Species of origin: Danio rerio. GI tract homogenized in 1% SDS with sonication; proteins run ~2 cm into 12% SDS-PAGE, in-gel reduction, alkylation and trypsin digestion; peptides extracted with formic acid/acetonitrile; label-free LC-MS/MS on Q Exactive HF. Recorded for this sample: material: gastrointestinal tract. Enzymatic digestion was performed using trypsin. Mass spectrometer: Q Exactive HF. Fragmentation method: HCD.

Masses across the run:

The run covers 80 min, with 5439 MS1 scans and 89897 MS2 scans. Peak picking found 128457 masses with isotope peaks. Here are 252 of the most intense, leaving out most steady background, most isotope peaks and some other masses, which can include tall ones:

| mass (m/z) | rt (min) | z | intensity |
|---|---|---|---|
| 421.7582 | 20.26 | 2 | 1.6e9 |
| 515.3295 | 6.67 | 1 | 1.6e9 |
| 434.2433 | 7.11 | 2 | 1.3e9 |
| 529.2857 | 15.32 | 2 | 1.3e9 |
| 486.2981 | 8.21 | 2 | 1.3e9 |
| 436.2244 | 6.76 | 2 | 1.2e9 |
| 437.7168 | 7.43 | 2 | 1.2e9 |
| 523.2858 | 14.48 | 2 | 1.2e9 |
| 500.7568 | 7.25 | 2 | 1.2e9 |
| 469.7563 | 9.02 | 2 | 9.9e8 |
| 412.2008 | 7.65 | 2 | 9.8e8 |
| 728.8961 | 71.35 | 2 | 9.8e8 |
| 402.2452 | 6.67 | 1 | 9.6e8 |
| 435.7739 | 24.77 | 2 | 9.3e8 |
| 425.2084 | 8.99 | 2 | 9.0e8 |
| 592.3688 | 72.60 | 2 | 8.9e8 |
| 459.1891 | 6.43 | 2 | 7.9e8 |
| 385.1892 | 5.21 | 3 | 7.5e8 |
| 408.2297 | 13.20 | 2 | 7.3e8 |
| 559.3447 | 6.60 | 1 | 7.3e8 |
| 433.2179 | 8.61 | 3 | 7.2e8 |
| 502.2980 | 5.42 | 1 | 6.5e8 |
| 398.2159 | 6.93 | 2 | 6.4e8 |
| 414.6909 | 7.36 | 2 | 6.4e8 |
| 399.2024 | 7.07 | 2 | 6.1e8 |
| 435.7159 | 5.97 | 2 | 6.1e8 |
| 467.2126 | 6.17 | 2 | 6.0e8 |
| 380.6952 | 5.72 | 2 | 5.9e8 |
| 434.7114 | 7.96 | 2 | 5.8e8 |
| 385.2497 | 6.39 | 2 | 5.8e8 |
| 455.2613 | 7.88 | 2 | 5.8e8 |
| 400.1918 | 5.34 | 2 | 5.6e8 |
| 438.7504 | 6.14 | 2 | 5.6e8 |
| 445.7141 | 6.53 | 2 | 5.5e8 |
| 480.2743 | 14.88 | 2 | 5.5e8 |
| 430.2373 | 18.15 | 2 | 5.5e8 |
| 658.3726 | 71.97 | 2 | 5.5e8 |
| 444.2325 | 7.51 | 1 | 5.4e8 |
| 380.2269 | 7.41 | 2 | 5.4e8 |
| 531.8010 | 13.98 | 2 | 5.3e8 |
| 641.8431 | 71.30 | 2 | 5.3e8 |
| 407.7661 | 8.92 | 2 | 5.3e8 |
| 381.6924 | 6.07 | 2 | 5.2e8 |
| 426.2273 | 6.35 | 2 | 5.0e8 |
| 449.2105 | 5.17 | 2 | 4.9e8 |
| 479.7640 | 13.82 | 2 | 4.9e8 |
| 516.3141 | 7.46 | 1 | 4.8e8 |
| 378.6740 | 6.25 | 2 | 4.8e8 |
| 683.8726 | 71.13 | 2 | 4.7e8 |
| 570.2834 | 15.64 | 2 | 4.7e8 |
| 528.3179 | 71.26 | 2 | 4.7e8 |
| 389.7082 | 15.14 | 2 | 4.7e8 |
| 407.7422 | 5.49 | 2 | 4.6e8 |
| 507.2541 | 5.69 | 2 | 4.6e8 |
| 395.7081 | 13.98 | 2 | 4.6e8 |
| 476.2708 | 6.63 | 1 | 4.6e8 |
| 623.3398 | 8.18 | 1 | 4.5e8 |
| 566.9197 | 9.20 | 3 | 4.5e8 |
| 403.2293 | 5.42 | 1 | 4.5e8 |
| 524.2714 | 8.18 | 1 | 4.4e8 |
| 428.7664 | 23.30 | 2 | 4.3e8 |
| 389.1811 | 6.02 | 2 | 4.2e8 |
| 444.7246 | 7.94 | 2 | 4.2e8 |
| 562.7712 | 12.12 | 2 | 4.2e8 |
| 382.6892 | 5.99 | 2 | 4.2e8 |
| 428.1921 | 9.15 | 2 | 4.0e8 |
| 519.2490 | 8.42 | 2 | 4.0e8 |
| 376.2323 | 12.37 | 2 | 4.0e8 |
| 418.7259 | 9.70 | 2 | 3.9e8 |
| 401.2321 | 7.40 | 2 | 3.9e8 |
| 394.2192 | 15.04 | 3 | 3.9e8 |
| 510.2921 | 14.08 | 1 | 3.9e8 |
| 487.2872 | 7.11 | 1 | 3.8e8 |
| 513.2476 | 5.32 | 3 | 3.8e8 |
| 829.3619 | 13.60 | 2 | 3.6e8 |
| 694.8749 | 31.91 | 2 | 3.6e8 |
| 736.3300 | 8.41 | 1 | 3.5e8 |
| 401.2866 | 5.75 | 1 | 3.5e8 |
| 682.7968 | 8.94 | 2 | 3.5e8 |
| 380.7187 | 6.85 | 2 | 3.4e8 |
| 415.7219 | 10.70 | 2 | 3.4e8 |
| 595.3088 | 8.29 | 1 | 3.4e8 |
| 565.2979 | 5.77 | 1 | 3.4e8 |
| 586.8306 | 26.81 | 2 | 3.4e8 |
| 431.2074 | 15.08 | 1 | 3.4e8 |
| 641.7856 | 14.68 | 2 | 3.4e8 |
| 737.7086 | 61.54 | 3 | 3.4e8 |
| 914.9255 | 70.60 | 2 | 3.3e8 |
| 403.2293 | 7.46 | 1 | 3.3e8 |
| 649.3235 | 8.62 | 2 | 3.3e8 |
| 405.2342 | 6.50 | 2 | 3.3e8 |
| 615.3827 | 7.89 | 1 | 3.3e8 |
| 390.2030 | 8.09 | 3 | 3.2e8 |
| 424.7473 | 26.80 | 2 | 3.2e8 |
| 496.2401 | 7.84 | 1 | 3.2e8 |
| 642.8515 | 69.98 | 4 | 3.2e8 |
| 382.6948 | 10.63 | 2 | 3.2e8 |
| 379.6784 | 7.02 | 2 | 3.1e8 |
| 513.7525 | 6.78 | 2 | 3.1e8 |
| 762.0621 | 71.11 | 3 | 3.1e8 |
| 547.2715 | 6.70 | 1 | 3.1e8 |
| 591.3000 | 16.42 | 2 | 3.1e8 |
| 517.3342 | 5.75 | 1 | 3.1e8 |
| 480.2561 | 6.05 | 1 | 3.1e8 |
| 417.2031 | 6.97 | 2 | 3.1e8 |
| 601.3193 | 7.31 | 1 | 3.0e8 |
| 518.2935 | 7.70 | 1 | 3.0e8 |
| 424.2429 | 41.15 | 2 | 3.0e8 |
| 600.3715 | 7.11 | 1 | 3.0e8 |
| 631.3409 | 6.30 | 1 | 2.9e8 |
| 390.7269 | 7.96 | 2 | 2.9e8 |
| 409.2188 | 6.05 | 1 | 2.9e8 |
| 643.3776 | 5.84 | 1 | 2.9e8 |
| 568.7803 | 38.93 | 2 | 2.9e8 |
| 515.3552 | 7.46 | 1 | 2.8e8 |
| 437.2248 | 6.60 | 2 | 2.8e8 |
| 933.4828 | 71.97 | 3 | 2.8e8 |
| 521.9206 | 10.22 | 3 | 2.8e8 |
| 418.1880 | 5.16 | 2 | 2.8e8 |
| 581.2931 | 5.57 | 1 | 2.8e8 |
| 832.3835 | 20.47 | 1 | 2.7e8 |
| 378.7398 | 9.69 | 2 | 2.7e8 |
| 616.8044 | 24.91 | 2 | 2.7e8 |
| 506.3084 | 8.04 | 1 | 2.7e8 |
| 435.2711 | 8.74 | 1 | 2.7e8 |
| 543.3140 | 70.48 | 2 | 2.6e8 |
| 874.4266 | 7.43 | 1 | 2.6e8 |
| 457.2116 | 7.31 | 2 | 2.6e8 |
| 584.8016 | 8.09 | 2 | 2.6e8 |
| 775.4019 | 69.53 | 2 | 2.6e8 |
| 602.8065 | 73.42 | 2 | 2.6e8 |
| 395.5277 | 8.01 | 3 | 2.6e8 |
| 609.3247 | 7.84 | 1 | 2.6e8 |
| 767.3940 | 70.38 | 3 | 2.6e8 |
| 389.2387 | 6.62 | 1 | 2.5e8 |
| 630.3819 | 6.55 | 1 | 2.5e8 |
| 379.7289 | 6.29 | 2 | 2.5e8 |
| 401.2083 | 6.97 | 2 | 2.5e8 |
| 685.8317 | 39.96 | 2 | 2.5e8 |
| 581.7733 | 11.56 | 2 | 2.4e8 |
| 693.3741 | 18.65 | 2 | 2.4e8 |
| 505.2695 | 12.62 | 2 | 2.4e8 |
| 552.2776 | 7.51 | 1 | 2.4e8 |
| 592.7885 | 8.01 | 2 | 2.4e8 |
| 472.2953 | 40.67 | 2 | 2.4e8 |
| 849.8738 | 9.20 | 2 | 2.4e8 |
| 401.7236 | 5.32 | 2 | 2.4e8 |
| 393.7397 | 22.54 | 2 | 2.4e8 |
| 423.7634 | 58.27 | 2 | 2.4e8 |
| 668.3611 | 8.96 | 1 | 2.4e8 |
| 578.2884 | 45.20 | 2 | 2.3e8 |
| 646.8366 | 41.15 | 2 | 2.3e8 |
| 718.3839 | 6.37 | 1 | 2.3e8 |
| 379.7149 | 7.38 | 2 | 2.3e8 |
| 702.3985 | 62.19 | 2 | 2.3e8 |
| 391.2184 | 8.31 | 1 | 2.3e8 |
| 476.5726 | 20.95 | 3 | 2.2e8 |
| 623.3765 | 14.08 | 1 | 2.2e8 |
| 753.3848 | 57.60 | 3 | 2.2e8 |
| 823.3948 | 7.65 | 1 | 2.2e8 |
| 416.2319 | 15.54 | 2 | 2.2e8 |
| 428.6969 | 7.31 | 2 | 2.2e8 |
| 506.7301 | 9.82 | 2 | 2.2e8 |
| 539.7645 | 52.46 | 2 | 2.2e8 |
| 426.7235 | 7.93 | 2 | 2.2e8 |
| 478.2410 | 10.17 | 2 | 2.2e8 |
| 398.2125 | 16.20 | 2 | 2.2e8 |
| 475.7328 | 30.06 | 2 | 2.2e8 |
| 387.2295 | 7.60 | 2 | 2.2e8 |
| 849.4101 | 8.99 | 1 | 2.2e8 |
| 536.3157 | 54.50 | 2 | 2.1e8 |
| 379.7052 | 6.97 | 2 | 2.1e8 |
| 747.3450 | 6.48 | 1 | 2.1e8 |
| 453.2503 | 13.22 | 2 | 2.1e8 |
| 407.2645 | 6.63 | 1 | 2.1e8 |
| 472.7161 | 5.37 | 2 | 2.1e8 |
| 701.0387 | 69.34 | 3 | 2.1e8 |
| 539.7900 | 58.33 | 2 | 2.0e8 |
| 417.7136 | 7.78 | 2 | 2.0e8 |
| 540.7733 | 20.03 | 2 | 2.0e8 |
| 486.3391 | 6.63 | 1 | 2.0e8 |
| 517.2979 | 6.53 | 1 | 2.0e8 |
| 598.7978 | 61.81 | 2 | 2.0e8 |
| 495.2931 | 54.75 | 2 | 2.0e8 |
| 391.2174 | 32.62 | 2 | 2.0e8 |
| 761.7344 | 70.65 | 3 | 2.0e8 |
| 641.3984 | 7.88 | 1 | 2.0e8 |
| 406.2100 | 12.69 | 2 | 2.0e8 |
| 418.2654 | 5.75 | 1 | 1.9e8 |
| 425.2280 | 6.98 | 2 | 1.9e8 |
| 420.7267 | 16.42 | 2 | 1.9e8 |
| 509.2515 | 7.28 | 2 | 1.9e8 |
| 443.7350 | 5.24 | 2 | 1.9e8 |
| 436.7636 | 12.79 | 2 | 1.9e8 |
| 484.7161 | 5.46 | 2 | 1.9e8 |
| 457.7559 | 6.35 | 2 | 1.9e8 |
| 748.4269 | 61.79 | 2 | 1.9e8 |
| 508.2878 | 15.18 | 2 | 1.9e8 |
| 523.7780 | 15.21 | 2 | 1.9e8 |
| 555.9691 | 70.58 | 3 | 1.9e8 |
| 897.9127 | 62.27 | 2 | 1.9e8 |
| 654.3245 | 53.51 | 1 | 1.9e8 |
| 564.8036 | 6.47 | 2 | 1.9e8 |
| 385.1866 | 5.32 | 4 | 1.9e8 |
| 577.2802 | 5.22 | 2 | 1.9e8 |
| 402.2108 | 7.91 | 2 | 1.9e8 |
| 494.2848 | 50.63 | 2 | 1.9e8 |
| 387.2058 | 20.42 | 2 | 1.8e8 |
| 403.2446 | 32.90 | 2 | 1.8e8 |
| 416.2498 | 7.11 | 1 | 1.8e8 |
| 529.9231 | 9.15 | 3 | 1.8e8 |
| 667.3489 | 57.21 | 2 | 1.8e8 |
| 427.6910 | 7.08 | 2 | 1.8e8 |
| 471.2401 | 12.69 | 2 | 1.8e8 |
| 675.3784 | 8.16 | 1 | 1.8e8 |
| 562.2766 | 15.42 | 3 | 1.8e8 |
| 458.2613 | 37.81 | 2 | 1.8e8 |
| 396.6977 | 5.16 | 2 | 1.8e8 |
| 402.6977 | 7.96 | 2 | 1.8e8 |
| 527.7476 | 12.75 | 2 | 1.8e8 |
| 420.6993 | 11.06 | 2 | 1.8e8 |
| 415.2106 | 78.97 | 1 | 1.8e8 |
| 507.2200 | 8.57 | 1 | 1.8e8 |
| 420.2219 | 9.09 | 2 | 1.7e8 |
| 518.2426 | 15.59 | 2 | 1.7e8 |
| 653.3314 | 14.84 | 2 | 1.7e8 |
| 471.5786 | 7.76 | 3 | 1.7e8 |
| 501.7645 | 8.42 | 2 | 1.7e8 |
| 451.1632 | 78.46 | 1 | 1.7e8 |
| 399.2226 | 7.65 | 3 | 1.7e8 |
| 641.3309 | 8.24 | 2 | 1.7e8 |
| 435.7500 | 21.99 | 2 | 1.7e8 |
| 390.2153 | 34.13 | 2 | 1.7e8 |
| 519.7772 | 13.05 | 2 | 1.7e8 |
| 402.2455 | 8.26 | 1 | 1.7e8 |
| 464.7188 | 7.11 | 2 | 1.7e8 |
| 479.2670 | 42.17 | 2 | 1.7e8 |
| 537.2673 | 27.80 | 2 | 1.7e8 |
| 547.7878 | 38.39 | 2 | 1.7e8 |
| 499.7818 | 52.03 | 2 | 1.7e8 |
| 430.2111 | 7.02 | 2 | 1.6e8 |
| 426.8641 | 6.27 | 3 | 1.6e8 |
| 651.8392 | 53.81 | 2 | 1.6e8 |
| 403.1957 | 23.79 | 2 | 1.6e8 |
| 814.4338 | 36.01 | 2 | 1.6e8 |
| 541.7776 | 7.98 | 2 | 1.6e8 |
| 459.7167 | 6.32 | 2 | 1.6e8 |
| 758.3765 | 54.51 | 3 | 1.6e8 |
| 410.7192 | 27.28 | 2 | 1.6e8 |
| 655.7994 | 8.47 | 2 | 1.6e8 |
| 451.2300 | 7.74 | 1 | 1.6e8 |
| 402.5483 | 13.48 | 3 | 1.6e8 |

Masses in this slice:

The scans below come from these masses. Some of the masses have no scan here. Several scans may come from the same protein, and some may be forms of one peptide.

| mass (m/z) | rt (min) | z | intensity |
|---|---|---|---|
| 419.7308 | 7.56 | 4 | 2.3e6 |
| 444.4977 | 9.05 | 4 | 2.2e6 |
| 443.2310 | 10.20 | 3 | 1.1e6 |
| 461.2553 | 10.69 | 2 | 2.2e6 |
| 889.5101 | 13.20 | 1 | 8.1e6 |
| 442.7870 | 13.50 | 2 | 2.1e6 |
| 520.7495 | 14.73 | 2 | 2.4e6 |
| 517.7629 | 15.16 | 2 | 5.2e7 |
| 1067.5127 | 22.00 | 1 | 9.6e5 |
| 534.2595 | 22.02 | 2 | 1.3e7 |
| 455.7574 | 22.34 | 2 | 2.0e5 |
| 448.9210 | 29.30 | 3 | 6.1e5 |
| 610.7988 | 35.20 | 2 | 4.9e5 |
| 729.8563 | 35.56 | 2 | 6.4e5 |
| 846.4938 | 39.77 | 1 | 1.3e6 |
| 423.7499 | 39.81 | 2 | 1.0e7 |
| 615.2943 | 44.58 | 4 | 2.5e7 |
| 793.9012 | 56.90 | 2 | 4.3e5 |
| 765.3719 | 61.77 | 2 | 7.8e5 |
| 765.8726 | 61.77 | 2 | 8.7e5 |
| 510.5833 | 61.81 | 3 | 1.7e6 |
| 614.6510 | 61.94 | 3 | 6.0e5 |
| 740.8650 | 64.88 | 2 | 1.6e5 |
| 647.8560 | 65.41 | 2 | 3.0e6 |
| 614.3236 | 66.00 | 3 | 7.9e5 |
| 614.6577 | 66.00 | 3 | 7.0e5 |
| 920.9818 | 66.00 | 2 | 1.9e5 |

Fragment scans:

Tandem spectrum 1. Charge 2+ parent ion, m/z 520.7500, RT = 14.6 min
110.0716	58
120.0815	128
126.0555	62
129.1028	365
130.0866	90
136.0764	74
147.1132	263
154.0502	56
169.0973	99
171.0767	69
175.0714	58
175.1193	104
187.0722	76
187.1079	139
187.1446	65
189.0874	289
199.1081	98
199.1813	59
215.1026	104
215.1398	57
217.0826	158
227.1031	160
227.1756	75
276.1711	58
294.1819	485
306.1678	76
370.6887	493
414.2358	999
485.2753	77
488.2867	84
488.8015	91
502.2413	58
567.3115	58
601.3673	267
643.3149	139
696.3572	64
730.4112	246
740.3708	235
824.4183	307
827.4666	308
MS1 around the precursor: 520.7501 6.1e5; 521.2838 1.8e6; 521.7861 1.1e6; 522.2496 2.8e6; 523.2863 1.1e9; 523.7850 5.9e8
Interpretation: SEGAESSVFK (very high, 99%)
Protein: Villin-1 (vil1, F1QVU3)
Peak annotations: F immonium (120.0815) | y1-H2O (129.1028) | y1-NH3 (130.0866) | y1 (147.1132) | a2 (189.0874) | b2 (217.0826) | y2-H2O (276.1711) | y2 (294.1819) | y5 (567.3115) | y6 (696.3572) | y8 (824.4183)

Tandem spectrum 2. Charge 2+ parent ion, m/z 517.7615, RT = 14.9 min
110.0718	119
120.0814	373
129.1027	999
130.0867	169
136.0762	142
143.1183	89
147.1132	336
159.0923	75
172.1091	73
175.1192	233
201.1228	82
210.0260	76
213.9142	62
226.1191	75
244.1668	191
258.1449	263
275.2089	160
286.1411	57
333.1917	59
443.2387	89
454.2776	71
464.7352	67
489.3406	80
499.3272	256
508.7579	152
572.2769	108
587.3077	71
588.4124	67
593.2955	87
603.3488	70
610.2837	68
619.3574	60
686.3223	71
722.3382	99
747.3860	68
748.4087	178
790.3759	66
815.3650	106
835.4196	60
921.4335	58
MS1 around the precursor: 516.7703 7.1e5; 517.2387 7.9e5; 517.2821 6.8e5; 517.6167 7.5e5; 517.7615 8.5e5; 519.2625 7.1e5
Interpretation: QALEGEYPK (very high, 99%)
Protein: Conserved oligomeric Golgi complex subunit 5 (cog5, A0A2R8RQB0)
Peak annotations: y1-H2O (129.1027) | y1-NH3 (130.0867) | Y immonium (136.0762) | y1 (147.1132) | a2 (172.1091) | y2 (244.1668) | p-H2O++ (508.7579) | y5 (593.2955) | b6-H2O (610.2837) | y6 (722.3382) | y7 (835.4196)

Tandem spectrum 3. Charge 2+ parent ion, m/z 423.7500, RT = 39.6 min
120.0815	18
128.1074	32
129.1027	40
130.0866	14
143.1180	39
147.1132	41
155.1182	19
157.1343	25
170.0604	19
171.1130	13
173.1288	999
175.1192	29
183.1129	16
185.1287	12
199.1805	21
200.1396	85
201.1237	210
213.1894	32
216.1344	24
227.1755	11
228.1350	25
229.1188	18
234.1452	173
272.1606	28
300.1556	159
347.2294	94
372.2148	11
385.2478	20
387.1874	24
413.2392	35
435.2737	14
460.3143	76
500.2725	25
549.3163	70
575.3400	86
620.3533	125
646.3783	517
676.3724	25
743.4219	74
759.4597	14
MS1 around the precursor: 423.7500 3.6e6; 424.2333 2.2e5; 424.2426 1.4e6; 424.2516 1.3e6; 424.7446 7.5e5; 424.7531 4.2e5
Interpretation: SLADIISK (very high, 99%)
Protein: Villin-1 (vil1, F1QVU3)
Peak annotations: y1-H2O (129.1027) | y1-NH3 (130.0866) | y1 (147.1132) | internal LA-CO (157.1343) | a2 (173.1288) | b2-H2O (183.1129) | internal LA (185.1287) | internal II-CO (199.1805) | b2 (201.1237) | y2-H2O (216.1344) | internal II (227.1755) | internal DI (229.1188) | y2 (234.1452) | b3 (272.1606) | internal LAD (300.1556) | y3 (347.2294) | b4 (387.1874) | internal LADI (413.2392) | y4 (460.3143) | b5 (500.2725) | y5 (575.3400) | y6 (646.3783) | y7 (759.4597)

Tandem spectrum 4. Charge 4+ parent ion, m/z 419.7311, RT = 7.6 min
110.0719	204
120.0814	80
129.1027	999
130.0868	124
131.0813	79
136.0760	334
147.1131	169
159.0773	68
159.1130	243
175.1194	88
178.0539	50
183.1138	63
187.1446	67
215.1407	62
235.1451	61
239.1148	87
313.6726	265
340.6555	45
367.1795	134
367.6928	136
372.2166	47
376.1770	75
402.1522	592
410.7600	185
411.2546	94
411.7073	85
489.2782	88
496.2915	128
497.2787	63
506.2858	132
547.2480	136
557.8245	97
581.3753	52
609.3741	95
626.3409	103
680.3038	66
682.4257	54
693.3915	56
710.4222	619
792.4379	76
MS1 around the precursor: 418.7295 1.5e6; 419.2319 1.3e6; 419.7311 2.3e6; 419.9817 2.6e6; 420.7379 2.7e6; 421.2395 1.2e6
Interpretation: SVHTHPPKPNSPHIK (moderate, 80%) or something else (very low, 20%)
Protein: Family with sequence similarity 83 member Fb (fam83fb, A0A0R4IIC5), if the peptide is right
Peak annotations: H immonium (110.0719) | y1-H2O (129.1027) | y1-NH3 (130.0868) | y1 (147.1131) | a2 (159.1130) | y10+++ (372.2166) | y13+++ (497.2787) | y10++ (557.8245) | y11++ (626.3409) | y7 (792.4379)

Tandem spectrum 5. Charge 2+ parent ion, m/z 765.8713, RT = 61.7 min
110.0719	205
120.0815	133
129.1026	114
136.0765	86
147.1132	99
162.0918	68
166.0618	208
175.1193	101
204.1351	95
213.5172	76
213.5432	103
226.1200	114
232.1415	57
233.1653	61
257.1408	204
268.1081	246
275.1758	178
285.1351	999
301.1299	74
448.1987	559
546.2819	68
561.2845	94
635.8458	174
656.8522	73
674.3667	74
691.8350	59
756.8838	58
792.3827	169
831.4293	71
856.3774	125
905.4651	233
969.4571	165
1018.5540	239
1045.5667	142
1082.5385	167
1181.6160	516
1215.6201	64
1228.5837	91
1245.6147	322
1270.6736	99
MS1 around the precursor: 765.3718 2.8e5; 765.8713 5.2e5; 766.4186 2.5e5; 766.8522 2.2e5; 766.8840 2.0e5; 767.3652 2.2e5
Interpretation: FHYILYM(+15.99)WQGR via the M+1 peak (very high, 98%)
Protein: Villin-1 (vil1, F1QVU3)
Peak annotations: H immonium (110.0719) | F immonium (120.0815) | Y immonium (136.0765) | y1 (175.1193) | y2 (232.1415) | a2 (257.1408) | b2 (285.1351) | internal HY (301.1299) | b3 (448.1987) | y4 (546.2819) | b4 (561.2845) | b5 (674.3667) | y10++ (691.8350) | y6-CH4SO (792.3827) | y6 (856.3774) | y7-CH4SO (905.4651) | y7 (969.4571) | y8-CH4SO (1018.5540) | y8 (1082.5385) | y9-CH4SO (1181.6160) | y9-NH3 (1228.5837) | y9 (1245.6147)

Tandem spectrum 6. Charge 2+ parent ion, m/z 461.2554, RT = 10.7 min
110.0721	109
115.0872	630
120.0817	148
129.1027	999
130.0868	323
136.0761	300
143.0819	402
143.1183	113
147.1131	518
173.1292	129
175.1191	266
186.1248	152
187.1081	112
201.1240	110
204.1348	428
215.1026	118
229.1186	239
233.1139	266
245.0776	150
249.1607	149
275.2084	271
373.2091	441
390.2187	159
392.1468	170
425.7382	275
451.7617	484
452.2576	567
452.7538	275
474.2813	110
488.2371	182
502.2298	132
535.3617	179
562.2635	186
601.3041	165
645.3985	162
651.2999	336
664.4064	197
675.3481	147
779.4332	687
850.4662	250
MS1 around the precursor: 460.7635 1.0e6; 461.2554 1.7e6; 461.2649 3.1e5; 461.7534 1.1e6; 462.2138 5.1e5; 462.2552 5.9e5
Interpretation: AADEFIKK (very high, 99%)
Protein: Gelsolin (gsna, F1QUM3)
Peak annotations: a2 (115.0872) | F immonium (120.0817) | y1-H2O (129.1027) | y1-NH3 (130.0868) | b2 (143.0819) | y1 (147.1131) | internal DE (245.0776) | y2 (275.2084) | y6++ (390.2187) | internal DEF (392.1468) | y7++ (425.7382) | y4 (535.3617) | y5 (664.4064) | y6 (779.4332) | y7 (850.4662)

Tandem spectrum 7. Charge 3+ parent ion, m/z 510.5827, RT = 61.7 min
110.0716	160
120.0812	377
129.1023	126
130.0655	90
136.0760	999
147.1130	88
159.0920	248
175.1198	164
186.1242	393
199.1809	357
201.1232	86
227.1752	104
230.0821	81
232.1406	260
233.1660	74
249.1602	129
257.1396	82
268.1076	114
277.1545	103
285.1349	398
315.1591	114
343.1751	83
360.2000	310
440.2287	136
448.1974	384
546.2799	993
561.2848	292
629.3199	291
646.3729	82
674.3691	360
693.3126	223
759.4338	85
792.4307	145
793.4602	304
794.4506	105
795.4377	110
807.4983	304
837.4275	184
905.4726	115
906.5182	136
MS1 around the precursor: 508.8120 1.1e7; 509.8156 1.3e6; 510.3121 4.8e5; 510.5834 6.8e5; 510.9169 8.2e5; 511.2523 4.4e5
Interpretation: FHYILYM(+15.99)WQGR (very high, 99%)
Protein: Villin-1 (vil1, F1QVU3)
Peak annotations: H immonium (110.0716) | F immonium (120.0812) | Y immonium (136.0760) | W immonium (159.0920) | y1 (175.1198) | internal IL-CO (199.1809) | internal IL (227.1752) | y2 (232.1406) | internal YI-CO (249.1602) | a2 (257.1396) | internal YI (277.1545) | b2 (285.1349) | y3-NH3 (343.1751) | y3 (360.2000) | b3 (448.1974) | y4 (546.2799) | b4 (561.2848) | y5-CH4SO (629.3199) | a5 (646.3729) | b5 (674.3691) | y5 (693.3126) | b6 (837.4275)

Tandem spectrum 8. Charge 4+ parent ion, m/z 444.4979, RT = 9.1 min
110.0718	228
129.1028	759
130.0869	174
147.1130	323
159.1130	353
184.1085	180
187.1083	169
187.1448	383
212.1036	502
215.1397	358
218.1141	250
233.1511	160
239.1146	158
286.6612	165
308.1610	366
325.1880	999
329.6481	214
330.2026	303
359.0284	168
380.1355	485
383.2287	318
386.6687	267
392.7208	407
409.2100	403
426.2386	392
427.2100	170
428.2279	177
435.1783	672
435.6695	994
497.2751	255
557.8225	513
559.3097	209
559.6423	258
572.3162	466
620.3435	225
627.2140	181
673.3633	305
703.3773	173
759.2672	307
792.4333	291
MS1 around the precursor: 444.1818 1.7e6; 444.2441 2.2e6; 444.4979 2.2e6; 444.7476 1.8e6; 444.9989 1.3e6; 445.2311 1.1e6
Interpretation: VSVHTHPPKPNSPHIK (high, 90%)
Protein: Family with sequence similarity 83 member Fb (fam83fb, A0A0R4IIC5)
Peak annotations: H immonium (110.0718) | y1-H2O (129.1028) | y1-NH3 (130.0869) | y1 (147.1130) | a2 (159.1130) | b2 (187.1083) | b8++ (428.2279) | y13+++ (497.2751) | y10++ (557.8225) | y15+++ (559.3097) | y15+++ 13C (559.6423) | y7 (792.4333)

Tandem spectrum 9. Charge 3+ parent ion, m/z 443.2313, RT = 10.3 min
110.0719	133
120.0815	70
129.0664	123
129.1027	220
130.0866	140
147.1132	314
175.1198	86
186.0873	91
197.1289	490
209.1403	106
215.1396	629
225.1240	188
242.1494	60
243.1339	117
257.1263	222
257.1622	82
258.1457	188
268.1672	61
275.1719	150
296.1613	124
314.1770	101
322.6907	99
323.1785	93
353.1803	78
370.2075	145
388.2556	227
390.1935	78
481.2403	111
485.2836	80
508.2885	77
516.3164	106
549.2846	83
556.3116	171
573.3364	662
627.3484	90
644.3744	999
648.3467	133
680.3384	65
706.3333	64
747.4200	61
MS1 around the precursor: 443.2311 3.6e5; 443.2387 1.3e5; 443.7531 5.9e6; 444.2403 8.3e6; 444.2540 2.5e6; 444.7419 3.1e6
Interpretation: HVVTNEVVM(+15.99)QR (moderate, 70%) or something else (very low, 30%)
Protein: Gelsolin (gsna, F1QUM3), if the peptide is right
Peak annotations: H immonium (110.0719) | y1 (175.1198) | a2 (209.1403) | y4-CH4SO (485.2836) | y4 (549.2846) | y5 (648.3467) | b6 (680.3384)

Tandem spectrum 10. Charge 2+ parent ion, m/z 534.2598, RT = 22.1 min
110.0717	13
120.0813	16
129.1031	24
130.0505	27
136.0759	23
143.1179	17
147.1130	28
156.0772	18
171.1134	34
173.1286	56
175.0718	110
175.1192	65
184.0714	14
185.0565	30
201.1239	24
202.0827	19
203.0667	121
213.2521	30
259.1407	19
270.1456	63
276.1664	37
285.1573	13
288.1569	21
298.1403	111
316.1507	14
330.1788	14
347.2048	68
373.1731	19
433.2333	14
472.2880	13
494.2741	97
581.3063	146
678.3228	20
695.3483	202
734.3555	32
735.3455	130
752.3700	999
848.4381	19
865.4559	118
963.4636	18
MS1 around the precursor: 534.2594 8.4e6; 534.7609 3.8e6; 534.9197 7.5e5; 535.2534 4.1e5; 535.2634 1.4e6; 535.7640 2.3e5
Interpretation: DSIGNSFATR (very high, 99%)
Protein: Small ribosomal subunit protein eS4 (rps4x, Q642H9)
Peak annotations: F immonium (120.0813) | internal IG-CO (143.1179) | internal IG (171.1134) | internal SI-CO (173.1286) | a2 (175.0718) | y1 (175.1192) | internal NS-H2O (184.0714) | b2-H2O (185.0565) | internal SI (201.1239) | internal NS (202.0827) | b2 (203.0667) | y2-NH3 (259.1407) | y2 (276.1664) | internal IGN (285.1573) | a3 (288.1569) | b3-H2O (298.1403) | b3 (316.1507) | y3-NH3 (330.1788) | y3 (347.2048) | b4 (373.1731) | y8++ (433.2333) | y4 (494.2741) | y5 (581.3063) | y6-NH3 (678.3228) | y6 (695.3483) | y7-H2O (734.3555) | y7-NH3 (735.3455) | y7 (752.3700) | y8 (865.4559)

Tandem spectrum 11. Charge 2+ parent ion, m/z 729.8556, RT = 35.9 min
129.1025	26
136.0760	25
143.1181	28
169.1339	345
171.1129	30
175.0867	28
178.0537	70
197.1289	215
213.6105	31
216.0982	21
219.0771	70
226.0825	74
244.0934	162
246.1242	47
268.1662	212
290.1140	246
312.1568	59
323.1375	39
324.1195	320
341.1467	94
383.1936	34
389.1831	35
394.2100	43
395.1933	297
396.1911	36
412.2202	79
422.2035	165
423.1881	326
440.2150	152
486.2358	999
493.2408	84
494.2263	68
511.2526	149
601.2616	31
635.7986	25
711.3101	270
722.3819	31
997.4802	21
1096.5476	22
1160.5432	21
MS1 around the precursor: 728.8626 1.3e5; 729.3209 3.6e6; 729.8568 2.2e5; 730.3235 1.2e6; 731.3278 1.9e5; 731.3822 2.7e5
Interpretation: GLQYM(+15.99)QGGVASGFK (high, 90%)
Protein: Gelsolin (gsna, F1QUM3)
Peak annotations: y1-H2O (129.1025) | Y immonium (136.0760) | a2 (143.1181) | b2 (171.1129) | y12-H2O++ (635.7986) | y8 (722.3819) | y10 (997.4802) | y11-CH4SO (1096.5476) | y11 (1160.5432)

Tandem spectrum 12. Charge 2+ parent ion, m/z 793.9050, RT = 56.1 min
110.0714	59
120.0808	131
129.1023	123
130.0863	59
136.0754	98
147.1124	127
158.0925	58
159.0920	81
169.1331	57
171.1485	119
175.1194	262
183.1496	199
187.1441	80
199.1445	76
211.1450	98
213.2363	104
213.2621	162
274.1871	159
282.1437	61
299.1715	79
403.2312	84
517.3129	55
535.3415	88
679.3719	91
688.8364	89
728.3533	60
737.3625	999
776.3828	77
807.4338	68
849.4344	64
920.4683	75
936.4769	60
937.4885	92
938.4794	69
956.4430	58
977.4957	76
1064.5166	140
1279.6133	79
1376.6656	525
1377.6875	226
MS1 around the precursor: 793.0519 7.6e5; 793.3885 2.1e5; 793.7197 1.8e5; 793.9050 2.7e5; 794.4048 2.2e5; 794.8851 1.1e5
Interpretation: LPPSQSGPC(+57.02)LFEVR (very high, 99%)
Protein: Coiled-coil-helix-coiled-coil-helix domain-containing 10 (chchd10, Q6PBP6)
Peak annotations: F immonium (120.0808) | y1-NH3 (158.0925) | y1 (175.1194) | a2 (183.1496) | b2 (211.1450) | y2 (274.1871) | internal PPS (282.1437) | y3 (403.2312) | y12++ (688.8364) | y13-H2O++ (728.3533) | y13++ (737.3625) | y7 (920.4683) | y8 (977.4957) | y9 (1064.5166) | y11 (1279.6133) | y12 (1376.6656)

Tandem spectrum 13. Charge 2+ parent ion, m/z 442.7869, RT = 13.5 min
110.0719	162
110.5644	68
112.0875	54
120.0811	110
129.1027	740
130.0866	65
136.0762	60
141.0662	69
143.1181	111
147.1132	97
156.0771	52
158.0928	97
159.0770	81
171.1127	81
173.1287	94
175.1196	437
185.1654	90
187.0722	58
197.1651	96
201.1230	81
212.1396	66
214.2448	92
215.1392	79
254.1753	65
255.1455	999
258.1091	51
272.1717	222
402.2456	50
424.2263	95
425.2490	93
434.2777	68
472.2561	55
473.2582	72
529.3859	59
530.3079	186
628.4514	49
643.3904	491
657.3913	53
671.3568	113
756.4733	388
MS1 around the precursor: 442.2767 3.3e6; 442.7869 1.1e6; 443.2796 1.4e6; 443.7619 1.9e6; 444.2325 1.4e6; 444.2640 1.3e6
Interpretation: KIIQNLR (high, 95%)
Protein: Uncharacterized protein isoform X1 (LOC110439318, A0AC58J3Y8)
Peak annotations: R-NH3 immonium (112.0875) | y1-NH3 (158.0928) | y1 (175.1196) | y3 (402.2456) | p-NH3++ (434.2777) | y4 (530.3079) | y5 (643.3904) | y6 (756.4733)

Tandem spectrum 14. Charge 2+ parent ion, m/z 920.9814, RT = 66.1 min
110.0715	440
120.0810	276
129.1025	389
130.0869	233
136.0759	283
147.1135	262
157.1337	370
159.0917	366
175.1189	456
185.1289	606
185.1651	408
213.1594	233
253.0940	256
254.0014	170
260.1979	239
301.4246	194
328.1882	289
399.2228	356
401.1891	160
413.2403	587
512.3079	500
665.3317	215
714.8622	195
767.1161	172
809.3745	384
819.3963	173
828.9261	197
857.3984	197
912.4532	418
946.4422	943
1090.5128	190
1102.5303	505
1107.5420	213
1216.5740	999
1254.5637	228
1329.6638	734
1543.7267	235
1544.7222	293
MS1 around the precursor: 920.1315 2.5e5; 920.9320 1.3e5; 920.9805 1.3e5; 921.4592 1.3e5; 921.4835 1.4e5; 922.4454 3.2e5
Interpretation: AIIDVINGVHYNDIER (very high, 99%)
Protein: Indoleamine 2,3-dioxygenase 1 (ido1, A2Q0R5)
Peak annotations: H immonium (110.0715) | Y immonium (136.0759) | a2 (157.1337) | y1 (175.1189) | b2 (185.1289) | internal VI-CO (185.1651) | internal VI (213.1594) | internal IDV (328.1882) | b4 (413.2403) | b5 (512.3079) | y11++ (665.3317) | y12++ (714.8622) | y6 (809.3745) | y14++ (828.9261) | y7 (946.4422) | y9 (1102.5303) | y10 (1216.5740) | y11 (1329.6638)

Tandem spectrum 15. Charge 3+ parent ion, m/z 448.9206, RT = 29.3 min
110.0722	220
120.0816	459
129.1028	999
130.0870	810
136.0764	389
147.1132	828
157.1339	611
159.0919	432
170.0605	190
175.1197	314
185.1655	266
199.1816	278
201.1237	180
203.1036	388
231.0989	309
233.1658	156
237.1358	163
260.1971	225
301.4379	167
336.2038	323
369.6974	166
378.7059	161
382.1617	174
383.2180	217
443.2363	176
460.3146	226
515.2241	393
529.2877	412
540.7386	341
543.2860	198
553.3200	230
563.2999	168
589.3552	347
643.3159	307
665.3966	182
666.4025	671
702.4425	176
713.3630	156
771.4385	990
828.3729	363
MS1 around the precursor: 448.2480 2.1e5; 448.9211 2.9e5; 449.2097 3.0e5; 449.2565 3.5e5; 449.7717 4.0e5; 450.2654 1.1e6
Interpretation: DRQDKLESLIK (very high, 99%)
Protein: Ankyrin repeat and MYND domain-containing protein 2 (ankmy2a, Q803N0)
Peak annotations: y1-H2O (129.1028) | y1-NH3 (130.0870) | y1 (147.1132) | y2 (260.1971) | b6-H2O++ (369.6974) | b6++ (378.7059) | y4 (460.3146) | b4 (515.2241) | b9++ (543.2860) | y5 (589.3552) | b5 (643.3159) | y6 (702.4425)

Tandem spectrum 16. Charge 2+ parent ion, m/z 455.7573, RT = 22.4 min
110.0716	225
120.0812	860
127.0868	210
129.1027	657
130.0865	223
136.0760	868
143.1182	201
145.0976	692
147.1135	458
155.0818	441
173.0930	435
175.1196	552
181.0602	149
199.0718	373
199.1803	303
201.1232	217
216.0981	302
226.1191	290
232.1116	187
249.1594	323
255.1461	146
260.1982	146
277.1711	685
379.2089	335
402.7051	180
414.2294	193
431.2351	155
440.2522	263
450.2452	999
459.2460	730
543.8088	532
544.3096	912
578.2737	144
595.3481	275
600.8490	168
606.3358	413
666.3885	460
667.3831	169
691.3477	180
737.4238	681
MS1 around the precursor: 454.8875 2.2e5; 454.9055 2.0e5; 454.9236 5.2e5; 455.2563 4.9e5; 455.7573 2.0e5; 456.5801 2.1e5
Interpretation: ATAASTFLK via the M+1 peak (very high, 99%)
Protein: Conserved oligomeric Golgi complex subunit 5 (cog5, A0A2R8RQB0)
Peak annotations: F immonium (120.0812) | y1-H2O (129.1027) | y1-NH3 (130.0865) | a2 (145.0976) | y1 (147.1135) | b2-H2O (155.0818) | b2 (173.0930) | b3-H2O (226.1191) | y2 (260.1982) | y5 (595.3481) | y6 (666.3885) | y7 (737.4238)

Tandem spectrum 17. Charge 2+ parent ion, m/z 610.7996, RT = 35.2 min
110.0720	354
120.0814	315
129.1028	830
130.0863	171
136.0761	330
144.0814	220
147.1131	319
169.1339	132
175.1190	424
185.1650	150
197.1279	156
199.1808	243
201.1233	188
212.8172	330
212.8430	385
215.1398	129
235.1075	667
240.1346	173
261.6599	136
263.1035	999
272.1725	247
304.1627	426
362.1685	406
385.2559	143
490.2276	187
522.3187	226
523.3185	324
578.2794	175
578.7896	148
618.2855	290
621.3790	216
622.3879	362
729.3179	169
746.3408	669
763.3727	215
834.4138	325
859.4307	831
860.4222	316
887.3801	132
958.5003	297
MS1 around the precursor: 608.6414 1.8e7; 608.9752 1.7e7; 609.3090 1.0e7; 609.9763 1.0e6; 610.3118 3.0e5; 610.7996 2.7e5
Interpretation: DFVLQQADER (very high, 99%)
Protein: Indoleamine 2,3-dioxygenase 1 (ido1, A2Q0R5)
Peak annotations: F immonium (120.0814) | y1 (175.1190) | a2 (235.1075) | b2 (263.1035) | y2 (304.1627) | b3 (362.1685) | y4 (490.2276) | y5 (618.2855) | y6-NH3 (729.3179) | y6 (746.3408) | y7 (859.4307) | y8 (958.5003)

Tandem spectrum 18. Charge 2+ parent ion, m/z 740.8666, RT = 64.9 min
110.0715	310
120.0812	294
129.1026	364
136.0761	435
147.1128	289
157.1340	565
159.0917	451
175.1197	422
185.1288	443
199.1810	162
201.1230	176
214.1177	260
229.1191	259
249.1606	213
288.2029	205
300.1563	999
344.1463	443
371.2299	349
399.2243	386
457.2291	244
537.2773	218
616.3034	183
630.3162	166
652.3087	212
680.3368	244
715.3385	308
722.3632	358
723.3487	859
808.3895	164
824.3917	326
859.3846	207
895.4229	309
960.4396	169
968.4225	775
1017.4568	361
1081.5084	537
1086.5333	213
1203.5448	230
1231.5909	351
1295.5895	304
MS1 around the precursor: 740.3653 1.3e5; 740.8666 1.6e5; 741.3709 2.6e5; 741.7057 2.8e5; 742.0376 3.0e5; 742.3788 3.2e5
Interpretation: ALDVIC(+57.02)QSIDSMK via the M+1 peak (very high, 99%)
Protein: Indoleamine 2,3-dioxygenase 1 (ido1, A2Q0R5)
Peak annotations: y1-H2O (129.1026) | y1 (147.1128) | a2 (157.1340) | b2 (185.1288) | b3 (300.1563) | a4 (371.2299) | b4 (399.2243) | y6 (680.3368) | y7 (808.3895) | y8 (968.4225) | y9 (1081.5084) | y11 (1295.5895)

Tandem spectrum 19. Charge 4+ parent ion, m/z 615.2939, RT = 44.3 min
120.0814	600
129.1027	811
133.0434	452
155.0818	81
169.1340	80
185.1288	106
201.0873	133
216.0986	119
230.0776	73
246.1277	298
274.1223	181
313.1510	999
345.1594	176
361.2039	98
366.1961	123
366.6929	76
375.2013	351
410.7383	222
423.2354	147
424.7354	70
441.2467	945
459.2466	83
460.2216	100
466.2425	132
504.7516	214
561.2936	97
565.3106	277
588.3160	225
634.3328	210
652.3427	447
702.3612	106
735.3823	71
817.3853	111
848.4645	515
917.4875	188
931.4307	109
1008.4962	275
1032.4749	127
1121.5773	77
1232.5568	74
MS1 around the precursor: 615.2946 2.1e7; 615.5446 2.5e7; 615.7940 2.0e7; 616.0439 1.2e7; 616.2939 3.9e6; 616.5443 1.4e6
Interpretation: no confident match

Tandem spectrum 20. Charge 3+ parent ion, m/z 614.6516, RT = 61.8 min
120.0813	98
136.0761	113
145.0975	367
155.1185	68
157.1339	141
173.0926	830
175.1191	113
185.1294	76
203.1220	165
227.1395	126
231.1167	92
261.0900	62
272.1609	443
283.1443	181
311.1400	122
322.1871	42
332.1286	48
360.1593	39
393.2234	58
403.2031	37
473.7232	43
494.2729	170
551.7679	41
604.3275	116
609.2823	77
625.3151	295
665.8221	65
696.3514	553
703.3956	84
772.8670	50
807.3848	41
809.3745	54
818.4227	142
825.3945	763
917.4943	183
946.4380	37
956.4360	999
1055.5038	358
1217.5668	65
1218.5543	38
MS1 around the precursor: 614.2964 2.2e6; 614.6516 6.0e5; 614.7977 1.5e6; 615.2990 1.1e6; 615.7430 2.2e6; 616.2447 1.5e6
Relative to scan 14, this peptide measures about 0.98 Da heavier. Shared peaks include scan 14's b2, y1, y6 and y7. Moved by the same mass, divided by the ion's charge: scan 14's y10 to 1217.5668, y11++ to 665.8221.
Interpretation: AIIDVIN(+0.98)GVHYNDIER (high, 90%)
Protein: Indoleamine 2,3-dioxygenase 1 (ido1, A2Q0R5)
Peak annotations: Y immonium (136.0761) | a2 (157.1339) | y1 (175.1191) | b2 (185.1294) | y7++ (473.7232) | y9++ (551.7679) | y10++ (609.2823) | y11++ (665.8221) | y13++ (772.8670) | y6 (809.3745) | y7 (946.4380) | y10 (1217.5668)

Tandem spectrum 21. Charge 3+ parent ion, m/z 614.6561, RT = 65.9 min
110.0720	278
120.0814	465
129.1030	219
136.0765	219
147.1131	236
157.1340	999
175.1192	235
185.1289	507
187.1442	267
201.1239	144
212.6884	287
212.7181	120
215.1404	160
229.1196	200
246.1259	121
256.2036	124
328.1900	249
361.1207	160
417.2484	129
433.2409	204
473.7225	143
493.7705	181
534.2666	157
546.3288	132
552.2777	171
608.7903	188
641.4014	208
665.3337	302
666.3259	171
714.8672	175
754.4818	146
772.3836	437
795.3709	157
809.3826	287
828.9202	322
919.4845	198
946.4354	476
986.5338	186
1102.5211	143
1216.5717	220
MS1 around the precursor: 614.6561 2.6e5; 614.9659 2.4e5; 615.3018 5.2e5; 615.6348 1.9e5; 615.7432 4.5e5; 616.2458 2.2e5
Interpretation: AIIDVINGVHYNDIER via the M+1 peak (very high, 99%)
Protein: Indoleamine 2,3-dioxygenase 1 (ido1, A2Q0R5)
Peak annotations: H immonium (110.0720) | Y immonium (136.0765) | a2 (157.1340) | y1 (175.1192) | b2 (185.1289) | internal ID-CO (201.1239) | internal ID (229.1196) | internal IDV (328.1900) | y3 (417.2484) | y7++ (473.7225) | y10++ (608.7903) | y11++ (665.3337) | y12++ (714.8672) | y13++ (772.3836) | y6 (809.3826) | y14++ (828.9202) | y7 (946.4354) | y9 (1102.5211) | y10 (1216.5717)

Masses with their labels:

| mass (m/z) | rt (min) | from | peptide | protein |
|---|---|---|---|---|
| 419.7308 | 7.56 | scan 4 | SVHTHPPKPNSPHIK (uncertain) | fam83fb, if the peptide is right |
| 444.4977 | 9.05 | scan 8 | VSVHTHPPKPNSPHIK | fam83fb |
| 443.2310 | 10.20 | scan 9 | HVVTNEVVM(+15.99)QR (uncertain) | gsna, if the peptide is right |
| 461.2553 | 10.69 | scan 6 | AADEFIKK | gsna |
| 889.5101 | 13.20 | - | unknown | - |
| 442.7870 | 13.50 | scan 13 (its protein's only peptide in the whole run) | KIIQNLR | Uncharacterized protein isoform X1 (A0AC58J3Y8) (rests on one peptide) |
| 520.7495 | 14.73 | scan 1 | SEGAESSVFK | vil1 |
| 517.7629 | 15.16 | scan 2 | QALEGEYPK | cog5 |
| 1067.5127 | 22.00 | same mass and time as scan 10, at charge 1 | DSIGNSFATR | rps4x |
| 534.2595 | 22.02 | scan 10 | DSIGNSFATR | rps4x |
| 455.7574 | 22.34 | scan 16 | ATAASTFLK via the M+1 peak | cog5 |
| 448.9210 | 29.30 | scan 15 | DRQDKLESLIK | ankmy2a |
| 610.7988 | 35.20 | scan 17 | DFVLQQADER | ido1 |
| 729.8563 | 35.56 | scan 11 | GLQYM(+15.99)QGGVASGFK | gsna |
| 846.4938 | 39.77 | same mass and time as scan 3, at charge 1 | SLADIISK | vil1 |
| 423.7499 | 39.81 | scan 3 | SLADIISK | vil1 |
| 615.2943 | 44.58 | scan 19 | unknown | - |
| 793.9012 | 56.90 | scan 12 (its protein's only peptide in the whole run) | LPPSQSGPC(+57.02)LFEVR | chchd10 (rests on one peptide) |
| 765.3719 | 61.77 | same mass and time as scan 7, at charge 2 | FHYILYM(+15.99)WQGR | vil1 |
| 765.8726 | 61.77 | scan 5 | FHYILYM(+15.99)WQGR via the M+1 peak | vil1 |
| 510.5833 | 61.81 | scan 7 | FHYILYM(+15.99)WQGR | vil1 |
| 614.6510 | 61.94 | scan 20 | AIIDVIN(+0.98)GVHYNDIER | ido1 |
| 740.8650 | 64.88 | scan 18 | ALDVIC(+57.02)QSIDSMK via the M+1 peak | ido1 |
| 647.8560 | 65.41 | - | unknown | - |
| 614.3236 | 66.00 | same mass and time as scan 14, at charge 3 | AIIDVINGVHYNDIER | ido1 |
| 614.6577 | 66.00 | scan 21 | AIIDVINGVHYNDIER via the M+1 peak | ido1 |
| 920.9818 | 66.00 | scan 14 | AIIDVINGVHYNDIER | ido1 |

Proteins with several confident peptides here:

- Scans 1, 3, 5 and 7: 3 peptides of Villin-1 (vil1, F1QVU3). These scans cover residues 336-345, 441-451 and 574-581 of its 834 residues.
- Scans 2 and 16: 2 peptides of Conserved oligomeric Golgi complex subunit 5 (cog5, A0A2R8RQB0). These scans cover residues 349-366 of its 810 residues.
- Scans 6 and 11: 2 peptides of Gelsolin (gsna, F1QUM3). These scans cover residues 112-125 and 309-316 of its 729 residues. Scan 9 may belong here too.
- Scans 14, 17, 18, 20 and 21: 3 peptides of Indoleamine 2,3-dioxygenase 1 (ido1, A2Q0R5). These scans cover residues 182-197, 201-213 and 317-326 of its 435 residues.